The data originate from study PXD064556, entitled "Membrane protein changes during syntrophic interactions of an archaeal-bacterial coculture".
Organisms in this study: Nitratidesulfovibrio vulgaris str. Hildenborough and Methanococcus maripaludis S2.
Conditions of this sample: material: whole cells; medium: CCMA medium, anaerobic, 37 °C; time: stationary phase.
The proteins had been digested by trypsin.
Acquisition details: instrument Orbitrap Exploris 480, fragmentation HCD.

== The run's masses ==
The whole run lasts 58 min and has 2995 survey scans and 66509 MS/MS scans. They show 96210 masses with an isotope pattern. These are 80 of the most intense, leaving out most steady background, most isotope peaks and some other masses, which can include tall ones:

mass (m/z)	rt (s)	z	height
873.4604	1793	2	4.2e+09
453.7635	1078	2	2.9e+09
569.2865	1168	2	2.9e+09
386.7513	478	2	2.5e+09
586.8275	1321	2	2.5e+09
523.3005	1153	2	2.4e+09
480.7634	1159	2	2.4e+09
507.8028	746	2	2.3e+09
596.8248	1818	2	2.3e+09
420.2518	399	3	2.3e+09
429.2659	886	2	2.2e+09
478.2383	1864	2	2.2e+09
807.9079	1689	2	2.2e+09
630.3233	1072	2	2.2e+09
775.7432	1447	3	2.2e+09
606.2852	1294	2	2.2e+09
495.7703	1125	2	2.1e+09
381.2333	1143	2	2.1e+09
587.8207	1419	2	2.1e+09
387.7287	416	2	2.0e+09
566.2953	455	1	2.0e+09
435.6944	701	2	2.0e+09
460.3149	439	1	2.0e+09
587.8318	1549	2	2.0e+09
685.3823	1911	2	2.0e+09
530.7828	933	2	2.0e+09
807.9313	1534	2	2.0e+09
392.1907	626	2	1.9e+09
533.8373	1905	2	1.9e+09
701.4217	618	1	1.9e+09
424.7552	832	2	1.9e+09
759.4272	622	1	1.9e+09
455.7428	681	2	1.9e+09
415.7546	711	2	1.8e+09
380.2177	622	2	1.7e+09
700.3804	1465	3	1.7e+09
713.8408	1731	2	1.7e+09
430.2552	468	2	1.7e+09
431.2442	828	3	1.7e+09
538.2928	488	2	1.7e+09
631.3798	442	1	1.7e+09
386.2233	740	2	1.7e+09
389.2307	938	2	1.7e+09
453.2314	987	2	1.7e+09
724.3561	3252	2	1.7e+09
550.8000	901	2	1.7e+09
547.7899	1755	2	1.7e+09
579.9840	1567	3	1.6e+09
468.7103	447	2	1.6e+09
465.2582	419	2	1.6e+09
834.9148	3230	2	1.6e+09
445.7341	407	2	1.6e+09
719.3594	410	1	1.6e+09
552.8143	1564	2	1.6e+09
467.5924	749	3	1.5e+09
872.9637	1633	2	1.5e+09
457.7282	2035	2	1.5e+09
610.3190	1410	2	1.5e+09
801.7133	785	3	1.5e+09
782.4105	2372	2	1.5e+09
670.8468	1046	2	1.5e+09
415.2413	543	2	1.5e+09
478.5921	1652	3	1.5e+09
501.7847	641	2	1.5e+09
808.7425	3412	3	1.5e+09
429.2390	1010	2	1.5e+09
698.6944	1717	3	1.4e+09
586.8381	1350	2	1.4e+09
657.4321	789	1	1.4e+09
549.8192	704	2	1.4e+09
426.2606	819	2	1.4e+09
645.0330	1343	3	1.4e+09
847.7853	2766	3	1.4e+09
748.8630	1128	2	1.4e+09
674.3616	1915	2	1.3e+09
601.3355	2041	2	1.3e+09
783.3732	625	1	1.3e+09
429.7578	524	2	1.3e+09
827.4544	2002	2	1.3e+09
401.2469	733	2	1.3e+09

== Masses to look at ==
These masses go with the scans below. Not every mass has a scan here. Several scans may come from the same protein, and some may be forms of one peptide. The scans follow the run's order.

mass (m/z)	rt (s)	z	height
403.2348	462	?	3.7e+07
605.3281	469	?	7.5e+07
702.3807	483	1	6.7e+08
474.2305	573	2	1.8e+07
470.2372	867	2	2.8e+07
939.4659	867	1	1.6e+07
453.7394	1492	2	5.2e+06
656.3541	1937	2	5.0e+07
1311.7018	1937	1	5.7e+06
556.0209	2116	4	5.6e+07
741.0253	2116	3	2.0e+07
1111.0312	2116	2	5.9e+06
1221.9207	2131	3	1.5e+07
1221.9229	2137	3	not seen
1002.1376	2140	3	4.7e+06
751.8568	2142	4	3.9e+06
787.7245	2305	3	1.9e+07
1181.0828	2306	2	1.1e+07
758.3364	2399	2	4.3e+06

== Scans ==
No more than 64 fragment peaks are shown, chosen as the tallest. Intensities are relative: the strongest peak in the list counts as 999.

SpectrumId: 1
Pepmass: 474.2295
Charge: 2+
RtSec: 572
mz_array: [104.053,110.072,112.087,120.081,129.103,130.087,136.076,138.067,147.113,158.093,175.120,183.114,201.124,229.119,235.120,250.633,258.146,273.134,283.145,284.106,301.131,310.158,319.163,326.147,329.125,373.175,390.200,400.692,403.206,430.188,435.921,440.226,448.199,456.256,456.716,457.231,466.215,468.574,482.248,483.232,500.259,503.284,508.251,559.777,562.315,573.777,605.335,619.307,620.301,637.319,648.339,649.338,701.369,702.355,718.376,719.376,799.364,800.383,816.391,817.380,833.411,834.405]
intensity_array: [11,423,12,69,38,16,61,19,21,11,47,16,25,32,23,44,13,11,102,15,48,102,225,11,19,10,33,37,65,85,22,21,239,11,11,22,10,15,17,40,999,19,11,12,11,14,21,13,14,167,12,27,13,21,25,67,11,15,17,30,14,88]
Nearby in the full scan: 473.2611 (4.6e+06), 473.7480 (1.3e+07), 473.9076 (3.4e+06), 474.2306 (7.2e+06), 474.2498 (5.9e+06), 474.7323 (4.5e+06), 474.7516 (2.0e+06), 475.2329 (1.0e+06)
Candidates:
1. FYHPGNGR 0.99
From: Peptidase, M16 family (DVU_0941, Q72DI8, Nitratidesulfovibrio vulgaris)
Annotation:
110.072: immonium H
112.087: immonium R-NH3
120.081: immonium F
136.076: immonium Y
158.093: y1-NH3
175.120: y1
235.120: internal HP
250.633: y5++
273.134: internal YH-CO
283.145: a2
301.131: internal YH
319.163: y6++
326.147: internal PGNG
400.692: y7++
403.206: y4
430.188: b3-H2O
448.199: b3
483.232: y5-NH3
500.259: y5
637.319: y6
800.383: y7

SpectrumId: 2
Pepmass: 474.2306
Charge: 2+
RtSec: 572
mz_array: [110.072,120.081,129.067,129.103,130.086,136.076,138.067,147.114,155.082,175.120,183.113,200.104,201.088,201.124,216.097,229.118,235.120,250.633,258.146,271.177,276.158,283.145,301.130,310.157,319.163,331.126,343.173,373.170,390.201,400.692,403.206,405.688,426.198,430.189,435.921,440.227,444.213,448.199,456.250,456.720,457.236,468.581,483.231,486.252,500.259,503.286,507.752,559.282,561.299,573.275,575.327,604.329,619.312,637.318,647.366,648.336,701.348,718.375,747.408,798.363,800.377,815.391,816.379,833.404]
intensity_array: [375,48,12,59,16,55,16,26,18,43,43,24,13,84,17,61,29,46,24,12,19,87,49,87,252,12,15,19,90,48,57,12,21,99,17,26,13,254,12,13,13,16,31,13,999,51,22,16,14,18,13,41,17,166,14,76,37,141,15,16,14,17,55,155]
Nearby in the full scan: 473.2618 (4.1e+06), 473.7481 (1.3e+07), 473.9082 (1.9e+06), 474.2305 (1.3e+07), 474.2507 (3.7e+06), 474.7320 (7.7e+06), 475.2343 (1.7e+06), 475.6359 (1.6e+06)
The same precursor as scan 1 and at about the same time. Shared peaks include scan 1's y1, y4, y5, y5++, y6, y6++, y7 and y7++.
Candidates:
1. FYHPGNGR 0.99
From: Peptidase, M16 family (DVU_0941, Q72DI8, Nitratidesulfovibrio vulgaris)
Annotation:
110.072: immonium H
120.081: immonium F
136.076: immonium Y
155.082: internal PG
175.120: y1
235.120: internal HP
250.633: y5++
283.145: a2
301.130: internal YH
319.163: y6++
400.692: y7++
403.206: y4
430.189: b3-H2O
448.199: b3
483.231: y5-NH3
500.259: y5
637.318: y6
800.377: y7
Another precursor seems to contribute: LDNTINEK [z=2] - y1 147.114, b2 229.118, y2 276.158, y3 390.201, b4 444.213, y4 503.286, y5 604.329, y6 718.375, y7 833.404

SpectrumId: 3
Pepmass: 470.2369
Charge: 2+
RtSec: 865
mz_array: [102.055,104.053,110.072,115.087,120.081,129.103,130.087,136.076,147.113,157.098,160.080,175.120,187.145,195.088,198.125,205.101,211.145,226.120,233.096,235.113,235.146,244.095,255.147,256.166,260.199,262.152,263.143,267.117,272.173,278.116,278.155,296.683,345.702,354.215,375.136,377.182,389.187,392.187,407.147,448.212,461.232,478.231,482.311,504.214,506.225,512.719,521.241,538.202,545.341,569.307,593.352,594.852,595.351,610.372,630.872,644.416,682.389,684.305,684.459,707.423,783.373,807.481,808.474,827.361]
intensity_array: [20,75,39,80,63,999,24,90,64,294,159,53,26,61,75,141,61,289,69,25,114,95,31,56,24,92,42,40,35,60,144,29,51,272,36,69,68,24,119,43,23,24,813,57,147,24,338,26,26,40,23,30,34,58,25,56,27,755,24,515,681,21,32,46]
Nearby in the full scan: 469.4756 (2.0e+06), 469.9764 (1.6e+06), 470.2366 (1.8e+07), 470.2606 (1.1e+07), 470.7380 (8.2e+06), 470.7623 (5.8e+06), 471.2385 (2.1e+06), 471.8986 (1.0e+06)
Candidates:
1. GVVYNEMK 0.99
From: Peptidase, M16 family (DVU_0941, Q72DI8, Nitratidesulfovibrio vulgaris)
Annotation:
102.055: immonium E
104.053: immonium M
129.103: a2
130.087: y1-NH3
136.076: immonium Y
147.113: y1
157.098: b2
244.095: internal NE
256.166: b3
278.116: internal YN
278.155: y2
375.136: internal NEM
377.182: internal VYN
389.187: y3-H2O
392.187: y6++
461.232: p-H2O++
504.214: y4-NH3
506.225: internal VYNE
521.241: y4
538.202: internal YNEM
684.305: y5
783.373: y6
Another precursor seems to contribute: MTPQPLPR [z=2] - y1 175.120, b2 233.096, y2 272.173, y4 482.311, y5 610.372, y6 707.423, y7 808.474

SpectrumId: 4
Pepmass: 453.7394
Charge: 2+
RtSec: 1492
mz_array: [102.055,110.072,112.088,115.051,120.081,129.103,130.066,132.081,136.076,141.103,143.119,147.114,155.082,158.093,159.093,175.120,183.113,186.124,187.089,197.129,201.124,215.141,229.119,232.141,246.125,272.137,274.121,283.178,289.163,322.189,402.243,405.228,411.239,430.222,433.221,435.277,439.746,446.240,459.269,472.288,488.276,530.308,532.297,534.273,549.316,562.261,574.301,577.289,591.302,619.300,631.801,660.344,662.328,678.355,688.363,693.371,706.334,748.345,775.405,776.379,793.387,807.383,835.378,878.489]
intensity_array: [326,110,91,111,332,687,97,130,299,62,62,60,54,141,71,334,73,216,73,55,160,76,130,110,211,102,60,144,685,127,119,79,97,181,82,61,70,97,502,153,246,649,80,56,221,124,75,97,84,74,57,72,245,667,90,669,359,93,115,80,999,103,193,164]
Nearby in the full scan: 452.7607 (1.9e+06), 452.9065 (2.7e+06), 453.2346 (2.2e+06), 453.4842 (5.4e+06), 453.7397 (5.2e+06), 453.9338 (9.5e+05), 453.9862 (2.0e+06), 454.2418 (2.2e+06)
Candidates:
1. IDENIFR 0.90
From: Peptidase, M16 family (DVU_0941, Q72DI8, Nitratidesulfovibrio vulgaris)
Annotation:
102.055: immonium E
112.088: immonium R-NH3
120.081: immonium F
158.093: y1-NH3
175.120: y1
201.124: a2
229.119: b2
322.189: y2
435.277: y3
532.297: y4-NH3
549.316: y4
660.344: y5-H2O
678.355: y5
793.387: y6
Another precursor seems to contribute: SWRFEEPGKYAGLGGR [z=4] - y2 232.141, b2 274.121, y3 289.163, b3 430.222, y5 459.269, y6 530.308, b4 577.289, y7 693.371, b5 706.334, b6 835.378, y9 878.489

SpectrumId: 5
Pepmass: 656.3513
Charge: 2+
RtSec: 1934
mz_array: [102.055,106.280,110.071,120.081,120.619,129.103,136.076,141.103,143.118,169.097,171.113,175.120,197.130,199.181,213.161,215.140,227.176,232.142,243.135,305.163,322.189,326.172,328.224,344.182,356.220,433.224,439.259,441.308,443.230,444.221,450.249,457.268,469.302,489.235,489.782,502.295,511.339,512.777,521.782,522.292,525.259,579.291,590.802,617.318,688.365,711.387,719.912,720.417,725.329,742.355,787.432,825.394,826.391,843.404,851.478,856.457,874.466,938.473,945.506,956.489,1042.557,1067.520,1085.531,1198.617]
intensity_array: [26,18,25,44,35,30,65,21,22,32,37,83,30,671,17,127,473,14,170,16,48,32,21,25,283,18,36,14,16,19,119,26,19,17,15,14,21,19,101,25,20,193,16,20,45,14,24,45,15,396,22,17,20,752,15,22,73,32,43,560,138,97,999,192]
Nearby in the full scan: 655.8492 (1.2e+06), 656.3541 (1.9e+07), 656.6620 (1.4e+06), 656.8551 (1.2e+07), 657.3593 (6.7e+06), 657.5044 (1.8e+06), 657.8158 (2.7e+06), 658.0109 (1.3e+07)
Candidates:
1. ILELTYEQFR 0.99
From: Peptidase, M16 family (DVU_0941, Q72DI8, Nitratidesulfovibrio vulgaris)
Annotation:
102.055: immonium E
120.081: immonium F
136.076: immonium Y
175.120: y1
197.130: internal LT-H2O
199.181: a2
215.140: internal LT
227.176: b2
243.135: internal LE
305.163: y2-NH3
322.189: y2
326.172: internal ELT-H2O
328.224: a3
344.182: internal ELT
356.220: b3
433.224: y3-NH3
441.308: a4
450.249: y3
457.268: internal LELT
469.302: b4
579.291: y4
590.802: y9-H2O++
725.329: y5-NH3
742.355: y5
825.394: y6-H2O
843.404: y6
938.473: y7-H2O
956.489: y7
1067.520: y8-H2O
1085.531: y8
1198.617: y9
Another precursor seems to contribute: GLVPASVADDLVR [z=2] - b2 171.113, y6 688.365, y7 787.432, y8 874.466, y9 945.506, y10 1042.557

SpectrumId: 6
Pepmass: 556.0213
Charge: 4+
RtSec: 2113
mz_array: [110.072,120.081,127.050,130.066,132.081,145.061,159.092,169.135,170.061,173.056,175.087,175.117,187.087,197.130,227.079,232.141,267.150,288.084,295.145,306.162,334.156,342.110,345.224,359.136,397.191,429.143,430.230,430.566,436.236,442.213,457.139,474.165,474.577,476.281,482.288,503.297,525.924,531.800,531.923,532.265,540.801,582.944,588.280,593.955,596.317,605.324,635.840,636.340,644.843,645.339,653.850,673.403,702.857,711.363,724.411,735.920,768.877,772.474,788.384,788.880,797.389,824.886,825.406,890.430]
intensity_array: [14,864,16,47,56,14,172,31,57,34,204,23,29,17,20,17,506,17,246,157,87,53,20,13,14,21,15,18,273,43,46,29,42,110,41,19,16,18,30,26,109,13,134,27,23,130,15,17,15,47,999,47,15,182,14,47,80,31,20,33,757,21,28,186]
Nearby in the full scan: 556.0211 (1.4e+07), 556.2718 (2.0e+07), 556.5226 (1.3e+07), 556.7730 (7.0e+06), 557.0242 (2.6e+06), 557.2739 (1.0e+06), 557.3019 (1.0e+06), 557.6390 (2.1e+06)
Candidates:
1. FFFWGDDPEEARLEHIGR 0.99
From: Peptidase, M16 family (DVU_0941, Q72DI8, Nitratidesulfovibrio vulgaris)
Annotation:
110.072: immonium H
120.081: immonium F
145.061: internal GD-CO
159.092: immonium W
173.056: internal GD
175.117: y1
232.141: y2
267.150: a2
288.084: internal GDD
295.145: b2
306.162: internal FW-CO
334.156: internal FW
345.224: y3
359.136: internal WGD
436.236: y11+++
442.213: b3
474.165: internal WGDD
474.577: y12+++
476.281: y8++
482.288: y4
531.800: y9-H2O++
531.923: y14+++
540.801: y9++
593.955: y15+++
596.317: y10-H2O++
605.324: y10++
644.843: y11-H2O++
645.339: y11-NH3++
653.850: y11++
702.857: y12-NH3++
711.363: y12++
724.411: y6
768.877: y13++
788.384: y14-H2O++
788.880: y14-NH3++
797.389: y14++
890.430: y15++

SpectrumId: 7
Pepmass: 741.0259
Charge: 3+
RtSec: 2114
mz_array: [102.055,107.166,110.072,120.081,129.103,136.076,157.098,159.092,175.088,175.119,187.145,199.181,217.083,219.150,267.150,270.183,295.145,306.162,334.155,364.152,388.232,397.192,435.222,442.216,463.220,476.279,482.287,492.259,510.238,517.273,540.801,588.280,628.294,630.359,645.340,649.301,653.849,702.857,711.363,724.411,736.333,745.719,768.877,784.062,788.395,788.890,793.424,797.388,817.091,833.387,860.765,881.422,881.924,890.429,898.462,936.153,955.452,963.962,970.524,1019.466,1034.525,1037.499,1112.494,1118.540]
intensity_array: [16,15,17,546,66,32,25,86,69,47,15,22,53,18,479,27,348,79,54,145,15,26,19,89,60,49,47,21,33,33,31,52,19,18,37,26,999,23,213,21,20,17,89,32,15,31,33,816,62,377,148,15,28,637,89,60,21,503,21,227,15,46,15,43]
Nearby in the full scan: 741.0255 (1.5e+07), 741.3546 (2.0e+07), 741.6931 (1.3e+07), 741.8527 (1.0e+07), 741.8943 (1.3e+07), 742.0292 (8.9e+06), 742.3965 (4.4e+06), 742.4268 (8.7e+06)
Same neutral mass as scan 6, at another charge and at about the same time. Shared peaks include that scan's y6, y8++, y9++, y11++, y12++, y13++, y14++ and y15++.
Candidates:
1. FFFWGDDPEEARLEHIGR 0.99
From: Peptidase, M16 family (DVU_0941, Q72DI8, Nitratidesulfovibrio vulgaris)
Annotation:
102.055: immonium E
110.072: immonium H
120.081: immonium F
159.092: immonium W
175.119: y1
267.150: a2
295.145: b2
334.155: internal FW
442.216: b3
476.279: y8++
482.287: y4
540.801: y9++
628.294: b4
645.340: y11-NH3++
653.849: y11++
702.857: y12-NH3++
711.363: y12++
724.411: y6
768.877: y13++
797.388: y14++
881.422: y15-H2O++
881.924: y15-H2O++ M+1
890.429: y15++
955.452: y16-NH3++
963.962: y16++
1037.499: y17++
Another precursor seems to contribute: TDFVWPEDVSMR [z=2] - b2 217.083, y2 306.162, b3 364.152, b4 463.220, y4 492.259, b5 649.301, y6 736.333, y7 833.387, y8 1019.466, y9 1118.540

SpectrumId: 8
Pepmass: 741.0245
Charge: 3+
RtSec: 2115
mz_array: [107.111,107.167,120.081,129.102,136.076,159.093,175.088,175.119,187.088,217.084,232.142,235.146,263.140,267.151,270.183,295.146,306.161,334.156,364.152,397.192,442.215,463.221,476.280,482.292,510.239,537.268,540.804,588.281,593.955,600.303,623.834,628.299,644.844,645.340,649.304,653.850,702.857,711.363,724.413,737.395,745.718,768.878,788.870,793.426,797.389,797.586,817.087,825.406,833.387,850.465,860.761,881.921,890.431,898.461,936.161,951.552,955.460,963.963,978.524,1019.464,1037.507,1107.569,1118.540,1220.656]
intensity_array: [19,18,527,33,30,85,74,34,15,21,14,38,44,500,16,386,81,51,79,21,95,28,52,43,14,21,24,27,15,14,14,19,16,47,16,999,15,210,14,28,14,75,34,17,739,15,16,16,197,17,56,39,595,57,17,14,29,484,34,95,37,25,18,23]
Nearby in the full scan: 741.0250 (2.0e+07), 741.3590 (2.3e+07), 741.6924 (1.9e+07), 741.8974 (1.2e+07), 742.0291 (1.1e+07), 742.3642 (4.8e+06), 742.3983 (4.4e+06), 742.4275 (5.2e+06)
Same precursor as scan 7 and at about the same time. Shared peaks include that scan's y9++, y11++, y12++, y13++, y14++, y15++, y16++ and y17++.
Candidates:
1. FFFWGDDPEEARLEHIGR 0.99
From: Peptidase, M16 family (DVU_0941, Q72DI8, Nitratidesulfovibrio vulgaris)
Annotation:
120.081: immonium F
159.093: immonium W
175.119: y1
232.142: y2
267.151: a2
295.146: b2
334.156: internal FW
442.215: b3
476.280: y8++
540.804: y9++
593.955: y15+++
600.303: a4
628.299: b4
644.844: y11-H2O++
645.340: y11-NH3++
653.850: y11++
702.857: y12-NH3++
711.363: y12++
724.413: y6
768.878: y13++
788.870: y14-NH3++
797.389: y14++
881.921: y15-NH3++
890.431: y15++
951.552: y8
963.963: y16++
1037.507: y17++
Another precursor seems to contribute: TDFVWPEDVSMR [z=2] - b2 217.084, y2 306.161, b3 364.152, b4 463.221, b5 649.304, y7 833.387, y8 1019.464, y9 1118.540

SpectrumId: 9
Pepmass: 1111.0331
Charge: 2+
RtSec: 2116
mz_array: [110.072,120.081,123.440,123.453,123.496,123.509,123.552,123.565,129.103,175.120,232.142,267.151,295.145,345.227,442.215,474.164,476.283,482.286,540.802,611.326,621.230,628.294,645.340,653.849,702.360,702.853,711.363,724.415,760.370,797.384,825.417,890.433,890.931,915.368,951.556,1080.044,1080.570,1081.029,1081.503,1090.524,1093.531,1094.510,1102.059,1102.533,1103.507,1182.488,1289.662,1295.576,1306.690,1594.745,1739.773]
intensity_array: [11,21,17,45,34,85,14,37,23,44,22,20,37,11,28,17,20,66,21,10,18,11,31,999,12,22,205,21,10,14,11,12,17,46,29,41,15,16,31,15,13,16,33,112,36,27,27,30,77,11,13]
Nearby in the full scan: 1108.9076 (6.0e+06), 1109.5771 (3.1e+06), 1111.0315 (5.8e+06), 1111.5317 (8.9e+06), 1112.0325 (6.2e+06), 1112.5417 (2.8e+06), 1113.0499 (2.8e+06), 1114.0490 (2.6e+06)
Same neutral mass as scan 8, at another charge and at about the same time. Shared peaks include that scan's y2, y6, y8, y9++, y11++, y12++, y14++ and y15++.
Candidates:
1. FFFWGDDPEEARLEHIGR 0.99
From: Peptidase, M16 family (DVU_0941, Q72DI8, Nitratidesulfovibrio vulgaris)
Annotation:
110.072: immonium H
120.081: immonium F
175.120: y1
232.142: y2
267.151: a2
295.145: b2
345.227: y3
442.215: b3
474.164: internal WGDD
482.286: y4
540.802: y9++
611.326: y5
628.294: b4
645.340: y11-NH3++
653.849: y11++
702.360: y12-H2O++
702.853: y12-NH3++
711.363: y12++
724.415: y6
760.370: y13-NH3++
797.384: y14++
890.433: y15++
890.931: y15++ M+1
915.368: b7
951.556: y8
1102.533: p-NH3++
1289.662: y11-NH3
1306.690: y11
1739.773: b14

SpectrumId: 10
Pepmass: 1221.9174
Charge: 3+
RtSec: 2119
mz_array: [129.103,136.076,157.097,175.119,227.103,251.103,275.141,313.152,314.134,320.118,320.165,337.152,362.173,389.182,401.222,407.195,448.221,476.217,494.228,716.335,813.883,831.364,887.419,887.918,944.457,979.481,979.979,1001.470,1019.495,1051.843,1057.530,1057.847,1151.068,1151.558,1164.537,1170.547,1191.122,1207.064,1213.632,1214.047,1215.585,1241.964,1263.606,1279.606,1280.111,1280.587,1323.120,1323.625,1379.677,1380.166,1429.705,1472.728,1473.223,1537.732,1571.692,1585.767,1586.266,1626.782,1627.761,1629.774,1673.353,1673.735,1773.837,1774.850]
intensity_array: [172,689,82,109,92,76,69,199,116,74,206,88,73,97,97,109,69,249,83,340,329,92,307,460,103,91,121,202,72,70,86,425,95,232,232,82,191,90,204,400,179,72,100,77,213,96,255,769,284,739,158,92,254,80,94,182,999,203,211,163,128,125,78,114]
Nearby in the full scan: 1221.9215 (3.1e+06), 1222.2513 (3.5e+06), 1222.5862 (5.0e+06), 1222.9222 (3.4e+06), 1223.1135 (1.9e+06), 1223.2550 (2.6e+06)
Candidates:
1. GVYSSPESVLSEQSQQAIFPEHVYGLDSGGNPER 0.99
From: Peptidase, M16 family (DVU_0941, Q72DI8, Nitratidesulfovibrio vulgaris)
Annotation:
129.103: a2
136.076: immonium Y
157.097: b2
175.119: y1
227.103: internal PE
251.103: internal YS
314.134: internal SPE
320.165: b3
389.182: b4-H2O
401.222: y3
407.195: b4
476.217: b5-H2O
494.228: b5
716.335: y7
813.883: y15++
831.364: y8
887.419: y16++
887.918: y16++ M+1
944.457: y9
979.481: y18++
979.979: y18++ M+1
1001.470: y10
1019.495: b10
1151.068: y21++
1164.537: y11
1263.606: y12
1279.606: y23++
1280.111: y23++ M+1
1323.120: y24++
1323.625: b24-NH3++
1379.677: y25++
1472.728: y27++
1473.223: y27++ M+1
1537.732: b29-H2O++
1585.767: y29++
1626.782: y15
1773.837: y16
1774.850: y16 M+1

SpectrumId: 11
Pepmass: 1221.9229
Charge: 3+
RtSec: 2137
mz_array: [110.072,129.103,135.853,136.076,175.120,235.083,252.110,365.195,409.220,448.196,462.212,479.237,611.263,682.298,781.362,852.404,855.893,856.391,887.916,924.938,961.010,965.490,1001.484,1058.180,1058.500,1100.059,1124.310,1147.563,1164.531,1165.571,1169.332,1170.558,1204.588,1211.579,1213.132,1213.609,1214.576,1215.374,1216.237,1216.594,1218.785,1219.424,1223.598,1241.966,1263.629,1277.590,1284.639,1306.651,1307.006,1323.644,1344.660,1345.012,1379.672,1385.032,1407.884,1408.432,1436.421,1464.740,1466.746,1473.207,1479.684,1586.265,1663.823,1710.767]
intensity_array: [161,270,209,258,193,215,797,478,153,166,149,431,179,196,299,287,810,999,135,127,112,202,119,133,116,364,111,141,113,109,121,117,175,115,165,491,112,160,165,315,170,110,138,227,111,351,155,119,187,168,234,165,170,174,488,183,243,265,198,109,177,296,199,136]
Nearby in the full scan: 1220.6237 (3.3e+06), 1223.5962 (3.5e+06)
Same precursor as scan 10 and at about the same time. Recurring here: scan 10's y1, y10, y11 and y25++.
Candidates:
1. GVYSSPESVLSEQSQQAIFPEHVYGLDSGGNPER 0.60
From: Peptidase, M16 family (DVU_0941, Q72DI8, Nitratidesulfovibrio vulgaris), if the peptide is right
Annotation:
110.072: immonium H
129.103: a2
136.076: immonium Y
175.120: y1
1001.484: y10
1164.531: y11
1216.237: p-NH3+++
1323.644: b24-NH3++
1379.672: y25++

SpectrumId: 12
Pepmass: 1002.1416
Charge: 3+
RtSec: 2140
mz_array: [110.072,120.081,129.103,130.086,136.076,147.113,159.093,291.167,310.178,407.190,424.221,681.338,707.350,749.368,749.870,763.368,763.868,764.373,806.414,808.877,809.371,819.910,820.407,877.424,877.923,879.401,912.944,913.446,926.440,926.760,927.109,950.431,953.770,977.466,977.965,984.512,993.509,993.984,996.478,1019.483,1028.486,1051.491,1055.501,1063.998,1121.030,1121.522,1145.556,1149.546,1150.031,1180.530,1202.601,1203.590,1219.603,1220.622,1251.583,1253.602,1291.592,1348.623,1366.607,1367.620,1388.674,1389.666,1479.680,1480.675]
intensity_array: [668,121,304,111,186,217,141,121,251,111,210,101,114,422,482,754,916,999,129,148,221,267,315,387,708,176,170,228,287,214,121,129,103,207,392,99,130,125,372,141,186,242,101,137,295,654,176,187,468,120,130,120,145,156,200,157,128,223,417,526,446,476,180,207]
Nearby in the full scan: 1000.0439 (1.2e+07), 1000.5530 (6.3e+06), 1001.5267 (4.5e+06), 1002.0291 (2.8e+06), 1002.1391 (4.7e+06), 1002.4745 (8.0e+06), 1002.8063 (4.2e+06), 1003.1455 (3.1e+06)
Candidates:
1. IDENIFRQEGWHIDAETADGPWNYK 0.99
From: Peptidase, M16 family (DVU_0941, Q72DI8, Nitratidesulfovibrio vulgaris)
Annotation:
110.072: immonium H
120.081: immonium F
129.103: y1-H2O
130.086: y1-NH3
136.076: immonium Y
147.113: y1
159.093: immonium W
310.178: y2
407.190: y3-NH3
424.221: y3
707.350: y5
763.368: b12++
763.868: b12++ M+1
764.373: y6
808.877: y14++
819.910: b13++
820.407: b13++ M+1
877.424: b14++
877.923: b14++ M+1
879.401: y7
912.944: b15++
913.446: b15++ M+1
950.431: y8
977.466: b16++
977.965: b16++ M+1
996.478: p-NH3+++
1019.483: b17-NH3++
1051.491: y9
1121.030: b19++
1121.522: b19++ M+1
1145.556: b9
1149.546: b20++
1180.530: y10
1202.601: b10
1251.583: y11
1366.607: y12
1367.620: y12 M+1
1388.674: b11
1389.666: b11 M+1
1479.680: y13
1480.675: y13 M+1

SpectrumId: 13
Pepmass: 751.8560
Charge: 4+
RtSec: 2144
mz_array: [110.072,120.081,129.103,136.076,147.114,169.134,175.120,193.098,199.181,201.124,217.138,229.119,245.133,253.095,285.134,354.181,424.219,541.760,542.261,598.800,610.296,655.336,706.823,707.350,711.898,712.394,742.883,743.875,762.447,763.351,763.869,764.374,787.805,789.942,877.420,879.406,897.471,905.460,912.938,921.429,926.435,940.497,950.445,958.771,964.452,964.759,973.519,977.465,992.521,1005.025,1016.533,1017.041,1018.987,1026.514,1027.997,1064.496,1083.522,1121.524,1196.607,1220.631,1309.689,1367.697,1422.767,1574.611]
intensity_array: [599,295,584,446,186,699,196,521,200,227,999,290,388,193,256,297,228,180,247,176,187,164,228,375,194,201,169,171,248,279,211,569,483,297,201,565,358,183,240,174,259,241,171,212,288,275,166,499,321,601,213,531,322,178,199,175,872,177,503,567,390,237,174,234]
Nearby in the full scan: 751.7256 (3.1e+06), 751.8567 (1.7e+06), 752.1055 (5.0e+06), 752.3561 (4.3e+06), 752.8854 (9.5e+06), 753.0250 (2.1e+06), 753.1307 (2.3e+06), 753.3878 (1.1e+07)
Same neutral mass as scan 12, at another charge and at about the same time. The peaks in common include scan 12's b15++, b16++, y1, y3, y5, y6, y7 and y8.
Candidates:
1. IDENIFRQEGWHIDAETADGPWNYK 0.99
From: Peptidase, M16 family (DVU_0941, Q72DI8, Nitratidesulfovibrio vulgaris)
Annotation:
110.072: immonium H
120.081: immonium F
129.103: y1-H2O
136.076: immonium Y
147.114: y1
201.124: a2
229.119: b2
354.181: y5++
424.219: y3
610.296: y4
707.350: y5
763.351: b12++
764.374: y6
877.420: b14++
879.406: y7
912.938: b15++
921.429: y16-H2O++
950.445: y8
964.452: y24+++
977.465: b16++
1016.533: b8
1018.987: b17-H2O++
1027.997: b17++
Another precursor seems to contribute: LMESDVGVIILGEGNLTHEAR [z=3] - y1 175.120, b2 245.133, y10 1083.522, y11 1196.607, y12 1309.689, y13 1422.767

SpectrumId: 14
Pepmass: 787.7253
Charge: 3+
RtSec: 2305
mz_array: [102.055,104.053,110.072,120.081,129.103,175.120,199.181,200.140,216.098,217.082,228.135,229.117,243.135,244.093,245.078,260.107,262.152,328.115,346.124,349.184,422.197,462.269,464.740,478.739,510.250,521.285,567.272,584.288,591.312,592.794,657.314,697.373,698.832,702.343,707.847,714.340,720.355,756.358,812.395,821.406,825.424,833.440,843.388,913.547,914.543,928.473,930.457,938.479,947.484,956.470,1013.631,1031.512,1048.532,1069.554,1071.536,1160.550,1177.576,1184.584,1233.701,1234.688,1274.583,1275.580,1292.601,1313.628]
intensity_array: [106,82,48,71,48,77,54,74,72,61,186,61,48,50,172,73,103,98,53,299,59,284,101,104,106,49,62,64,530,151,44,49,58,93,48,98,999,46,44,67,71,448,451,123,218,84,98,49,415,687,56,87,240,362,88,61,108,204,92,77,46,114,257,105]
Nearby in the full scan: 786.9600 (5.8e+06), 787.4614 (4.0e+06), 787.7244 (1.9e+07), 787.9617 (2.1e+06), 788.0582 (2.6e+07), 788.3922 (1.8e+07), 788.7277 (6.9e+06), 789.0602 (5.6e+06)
Candidates:
1. MQLHGFELIDETNLEELSSR 0.99
From: Peptidase, M16 family (DVU_0941, Q72DI8, Nitratidesulfovibrio vulgaris)
Annotation:
102.055: immonium E
104.053: immonium M
110.072: immonium H
120.081: immonium F
175.120: y1
200.140: internal NL-CO
216.098: internal TN
217.082: internal DE-CO
228.135: internal NL
243.135: internal EL
245.078: internal DE
260.107: b2
262.152: y2
328.115: internal DET-H2O
346.124: internal DET
349.184: y3
422.197: b7++
462.269: y4
478.739: b8++
510.250: b4
567.272: b5
591.312: y5
592.794: b10++
657.314: b11++
698.832: b12-H2O++
702.343: y6-H2O
707.847: b12++
714.340: b6
720.355: y6
812.395: b14-H2O++
821.406: b14++
833.440: y7
843.388: b7
928.473: a8
930.457: y8-NH3
947.484: y8
956.470: b8
1031.512: y9-NH3
1048.532: y9
1069.554: b9
1160.550: y10-NH3
1177.576: y10
1184.584: b10
1274.583: y11-H2O
1275.580: y11-NH3
1292.601: y11
1313.628: b11

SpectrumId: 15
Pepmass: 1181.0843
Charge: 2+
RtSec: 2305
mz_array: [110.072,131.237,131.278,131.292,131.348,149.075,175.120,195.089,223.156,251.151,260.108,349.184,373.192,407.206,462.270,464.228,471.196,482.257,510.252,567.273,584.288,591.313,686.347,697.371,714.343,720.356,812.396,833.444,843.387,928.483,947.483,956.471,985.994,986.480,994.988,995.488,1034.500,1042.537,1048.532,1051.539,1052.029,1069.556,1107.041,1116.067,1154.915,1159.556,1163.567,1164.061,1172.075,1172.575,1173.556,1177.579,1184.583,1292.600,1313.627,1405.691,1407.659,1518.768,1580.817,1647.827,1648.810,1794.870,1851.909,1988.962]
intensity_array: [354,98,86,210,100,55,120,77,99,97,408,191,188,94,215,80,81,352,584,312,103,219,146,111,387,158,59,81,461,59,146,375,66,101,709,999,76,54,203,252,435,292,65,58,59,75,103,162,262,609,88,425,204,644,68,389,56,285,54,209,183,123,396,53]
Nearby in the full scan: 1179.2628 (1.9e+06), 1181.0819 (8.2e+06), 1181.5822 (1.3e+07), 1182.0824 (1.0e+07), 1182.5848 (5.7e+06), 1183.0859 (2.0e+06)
Same neutral mass as scan 14, in a different charge state and at about the same time. The peaks in common include that scan's y4, y5, y6, y7, y8, y9, y10 and y11.
Candidates:
1. MQLHGFELIDETNLEELSSR 0.99
From: Peptidase, M16 family (DVU_0941, Q72DI8, Nitratidesulfovibrio vulgaris)
Annotation:
110.072: immonium H
175.120: y1
195.089: internal HG
223.156: internal LH-CO
251.151: internal LH
260.108: b2
349.184: y3
373.192: b3
462.270: y4
482.257: a4
510.252: b4
567.273: b5
591.313: y5
686.347: a6
714.343: b6
720.356: y6
812.396: b14-H2O++
833.444: y7
843.387: b7
947.483: y8
956.471: b8
986.480: y17-NH3++
994.988: y17++
995.488: y17++ M+1
1048.532: y9
1069.556: b9
1107.041: y19-NH3++
1159.556: y10-H2O
1172.075: p-H2O++
1172.575: p-NH3++
1177.579: y10
1184.583: b10
1292.600: y11
1313.627: b11
1405.691: y12
1518.768: y13
1647.827: y14
1794.870: y15
1851.909: y16
1988.962: y17

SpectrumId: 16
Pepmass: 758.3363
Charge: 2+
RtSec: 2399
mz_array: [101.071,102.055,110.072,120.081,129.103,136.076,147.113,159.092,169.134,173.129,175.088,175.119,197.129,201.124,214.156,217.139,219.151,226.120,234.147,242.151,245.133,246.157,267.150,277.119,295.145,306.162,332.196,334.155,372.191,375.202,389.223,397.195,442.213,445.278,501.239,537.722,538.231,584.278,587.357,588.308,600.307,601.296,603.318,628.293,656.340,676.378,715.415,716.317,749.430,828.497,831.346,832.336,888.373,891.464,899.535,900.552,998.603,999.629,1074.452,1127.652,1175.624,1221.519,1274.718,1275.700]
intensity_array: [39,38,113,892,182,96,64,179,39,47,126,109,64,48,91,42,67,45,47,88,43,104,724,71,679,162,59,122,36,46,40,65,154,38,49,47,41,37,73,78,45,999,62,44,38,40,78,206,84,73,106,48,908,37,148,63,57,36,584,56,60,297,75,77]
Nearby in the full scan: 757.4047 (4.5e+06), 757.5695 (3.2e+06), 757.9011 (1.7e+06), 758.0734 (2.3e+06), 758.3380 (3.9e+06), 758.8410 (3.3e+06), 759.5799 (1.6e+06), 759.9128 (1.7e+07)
Relative to scan 9, the neutral mass is about 705.39 Da lighter. The peaks in common include scan 9's b2, b3, b4 and y1. Shifted by that mass: that scan's y8 to 246.157 (y2 here), y11 to 601.296 (y5 here).
Candidates:
1. FFFWGDDPEEAR 0.99
From: Peptidase, M16 family (DVU_0941, Q72DI8, Nitratidesulfovibrio vulgaris)
Annotation:
102.055: immonium E
120.081: immonium F
159.092: immonium W
175.119: y1
246.157: y2
267.150: a2
295.145: b2
306.162: internal FW-CO
334.155: internal FW
375.202: y3
442.213: b3
601.296: y5
628.293: b4
716.317: y6
831.346: y7
888.373: y8
1074.452: y9
1221.519: y10

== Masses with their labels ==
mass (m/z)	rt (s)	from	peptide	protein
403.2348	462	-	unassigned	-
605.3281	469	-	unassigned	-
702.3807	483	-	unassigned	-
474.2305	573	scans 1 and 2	FYHPGNGR	Peptidase, M16 family (Q72DI8)
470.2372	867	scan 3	GVVYNEMK	Peptidase, M16 family (Q72DI8)
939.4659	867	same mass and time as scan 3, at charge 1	GVVYNEMK	Peptidase, M16 family (Q72DI8)
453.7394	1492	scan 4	IDENIFR	Peptidase, M16 family (Q72DI8)
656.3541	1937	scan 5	ILELTYEQFR	Peptidase, M16 family (Q72DI8)
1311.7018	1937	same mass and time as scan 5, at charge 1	ILELTYEQFR	Peptidase, M16 family (Q72DI8)
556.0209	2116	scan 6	FFFWGDDPEEARLEHIGR	Peptidase, M16 family (Q72DI8)
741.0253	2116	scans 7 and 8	FFFWGDDPEEARLEHIGR	Peptidase, M16 family (Q72DI8)
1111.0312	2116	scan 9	FFFWGDDPEEARLEHIGR	Peptidase, M16 family (Q72DI8)
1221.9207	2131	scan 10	GVYSSPESVLSEQSQQAIFPEHVYGLDSGGNPER	Peptidase, M16 family (Q72DI8)
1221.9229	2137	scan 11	GVYSSPESVLSEQSQQAIFPEHVYGLDSGGNPER (uncertain)	Peptidase, M16 family (Q72DI8), if the peptide is right
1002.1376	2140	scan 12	IDENIFRQEGWHIDAETADGPWNYK	Peptidase, M16 family (Q72DI8)
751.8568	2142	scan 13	IDENIFRQEGWHIDAETADGPWNYK	Peptidase, M16 family (Q72DI8)
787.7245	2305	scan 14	MQLHGFELIDETNLEELSSR	Peptidase, M16 family (Q72DI8)
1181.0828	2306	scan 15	MQLHGFELIDETNLEELSSR	Peptidase, M16 family (Q72DI8)
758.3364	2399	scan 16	FFFWGDDPEEAR	Peptidase, M16 family (Q72DI8)

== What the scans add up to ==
- Scans 1, 2, 3, 4, 5, 6, 7, 8, 9, 10, 12, 13, 14, 15 and 16: 9 peptides of Peptidase, M16 family (DVU_0941, Q72DI8, Nitratidesulfovibrio vulgaris). These scans cover residues 1-20, 129-205 and 211-236 of its 964 residues. Scan 11 may belong here too.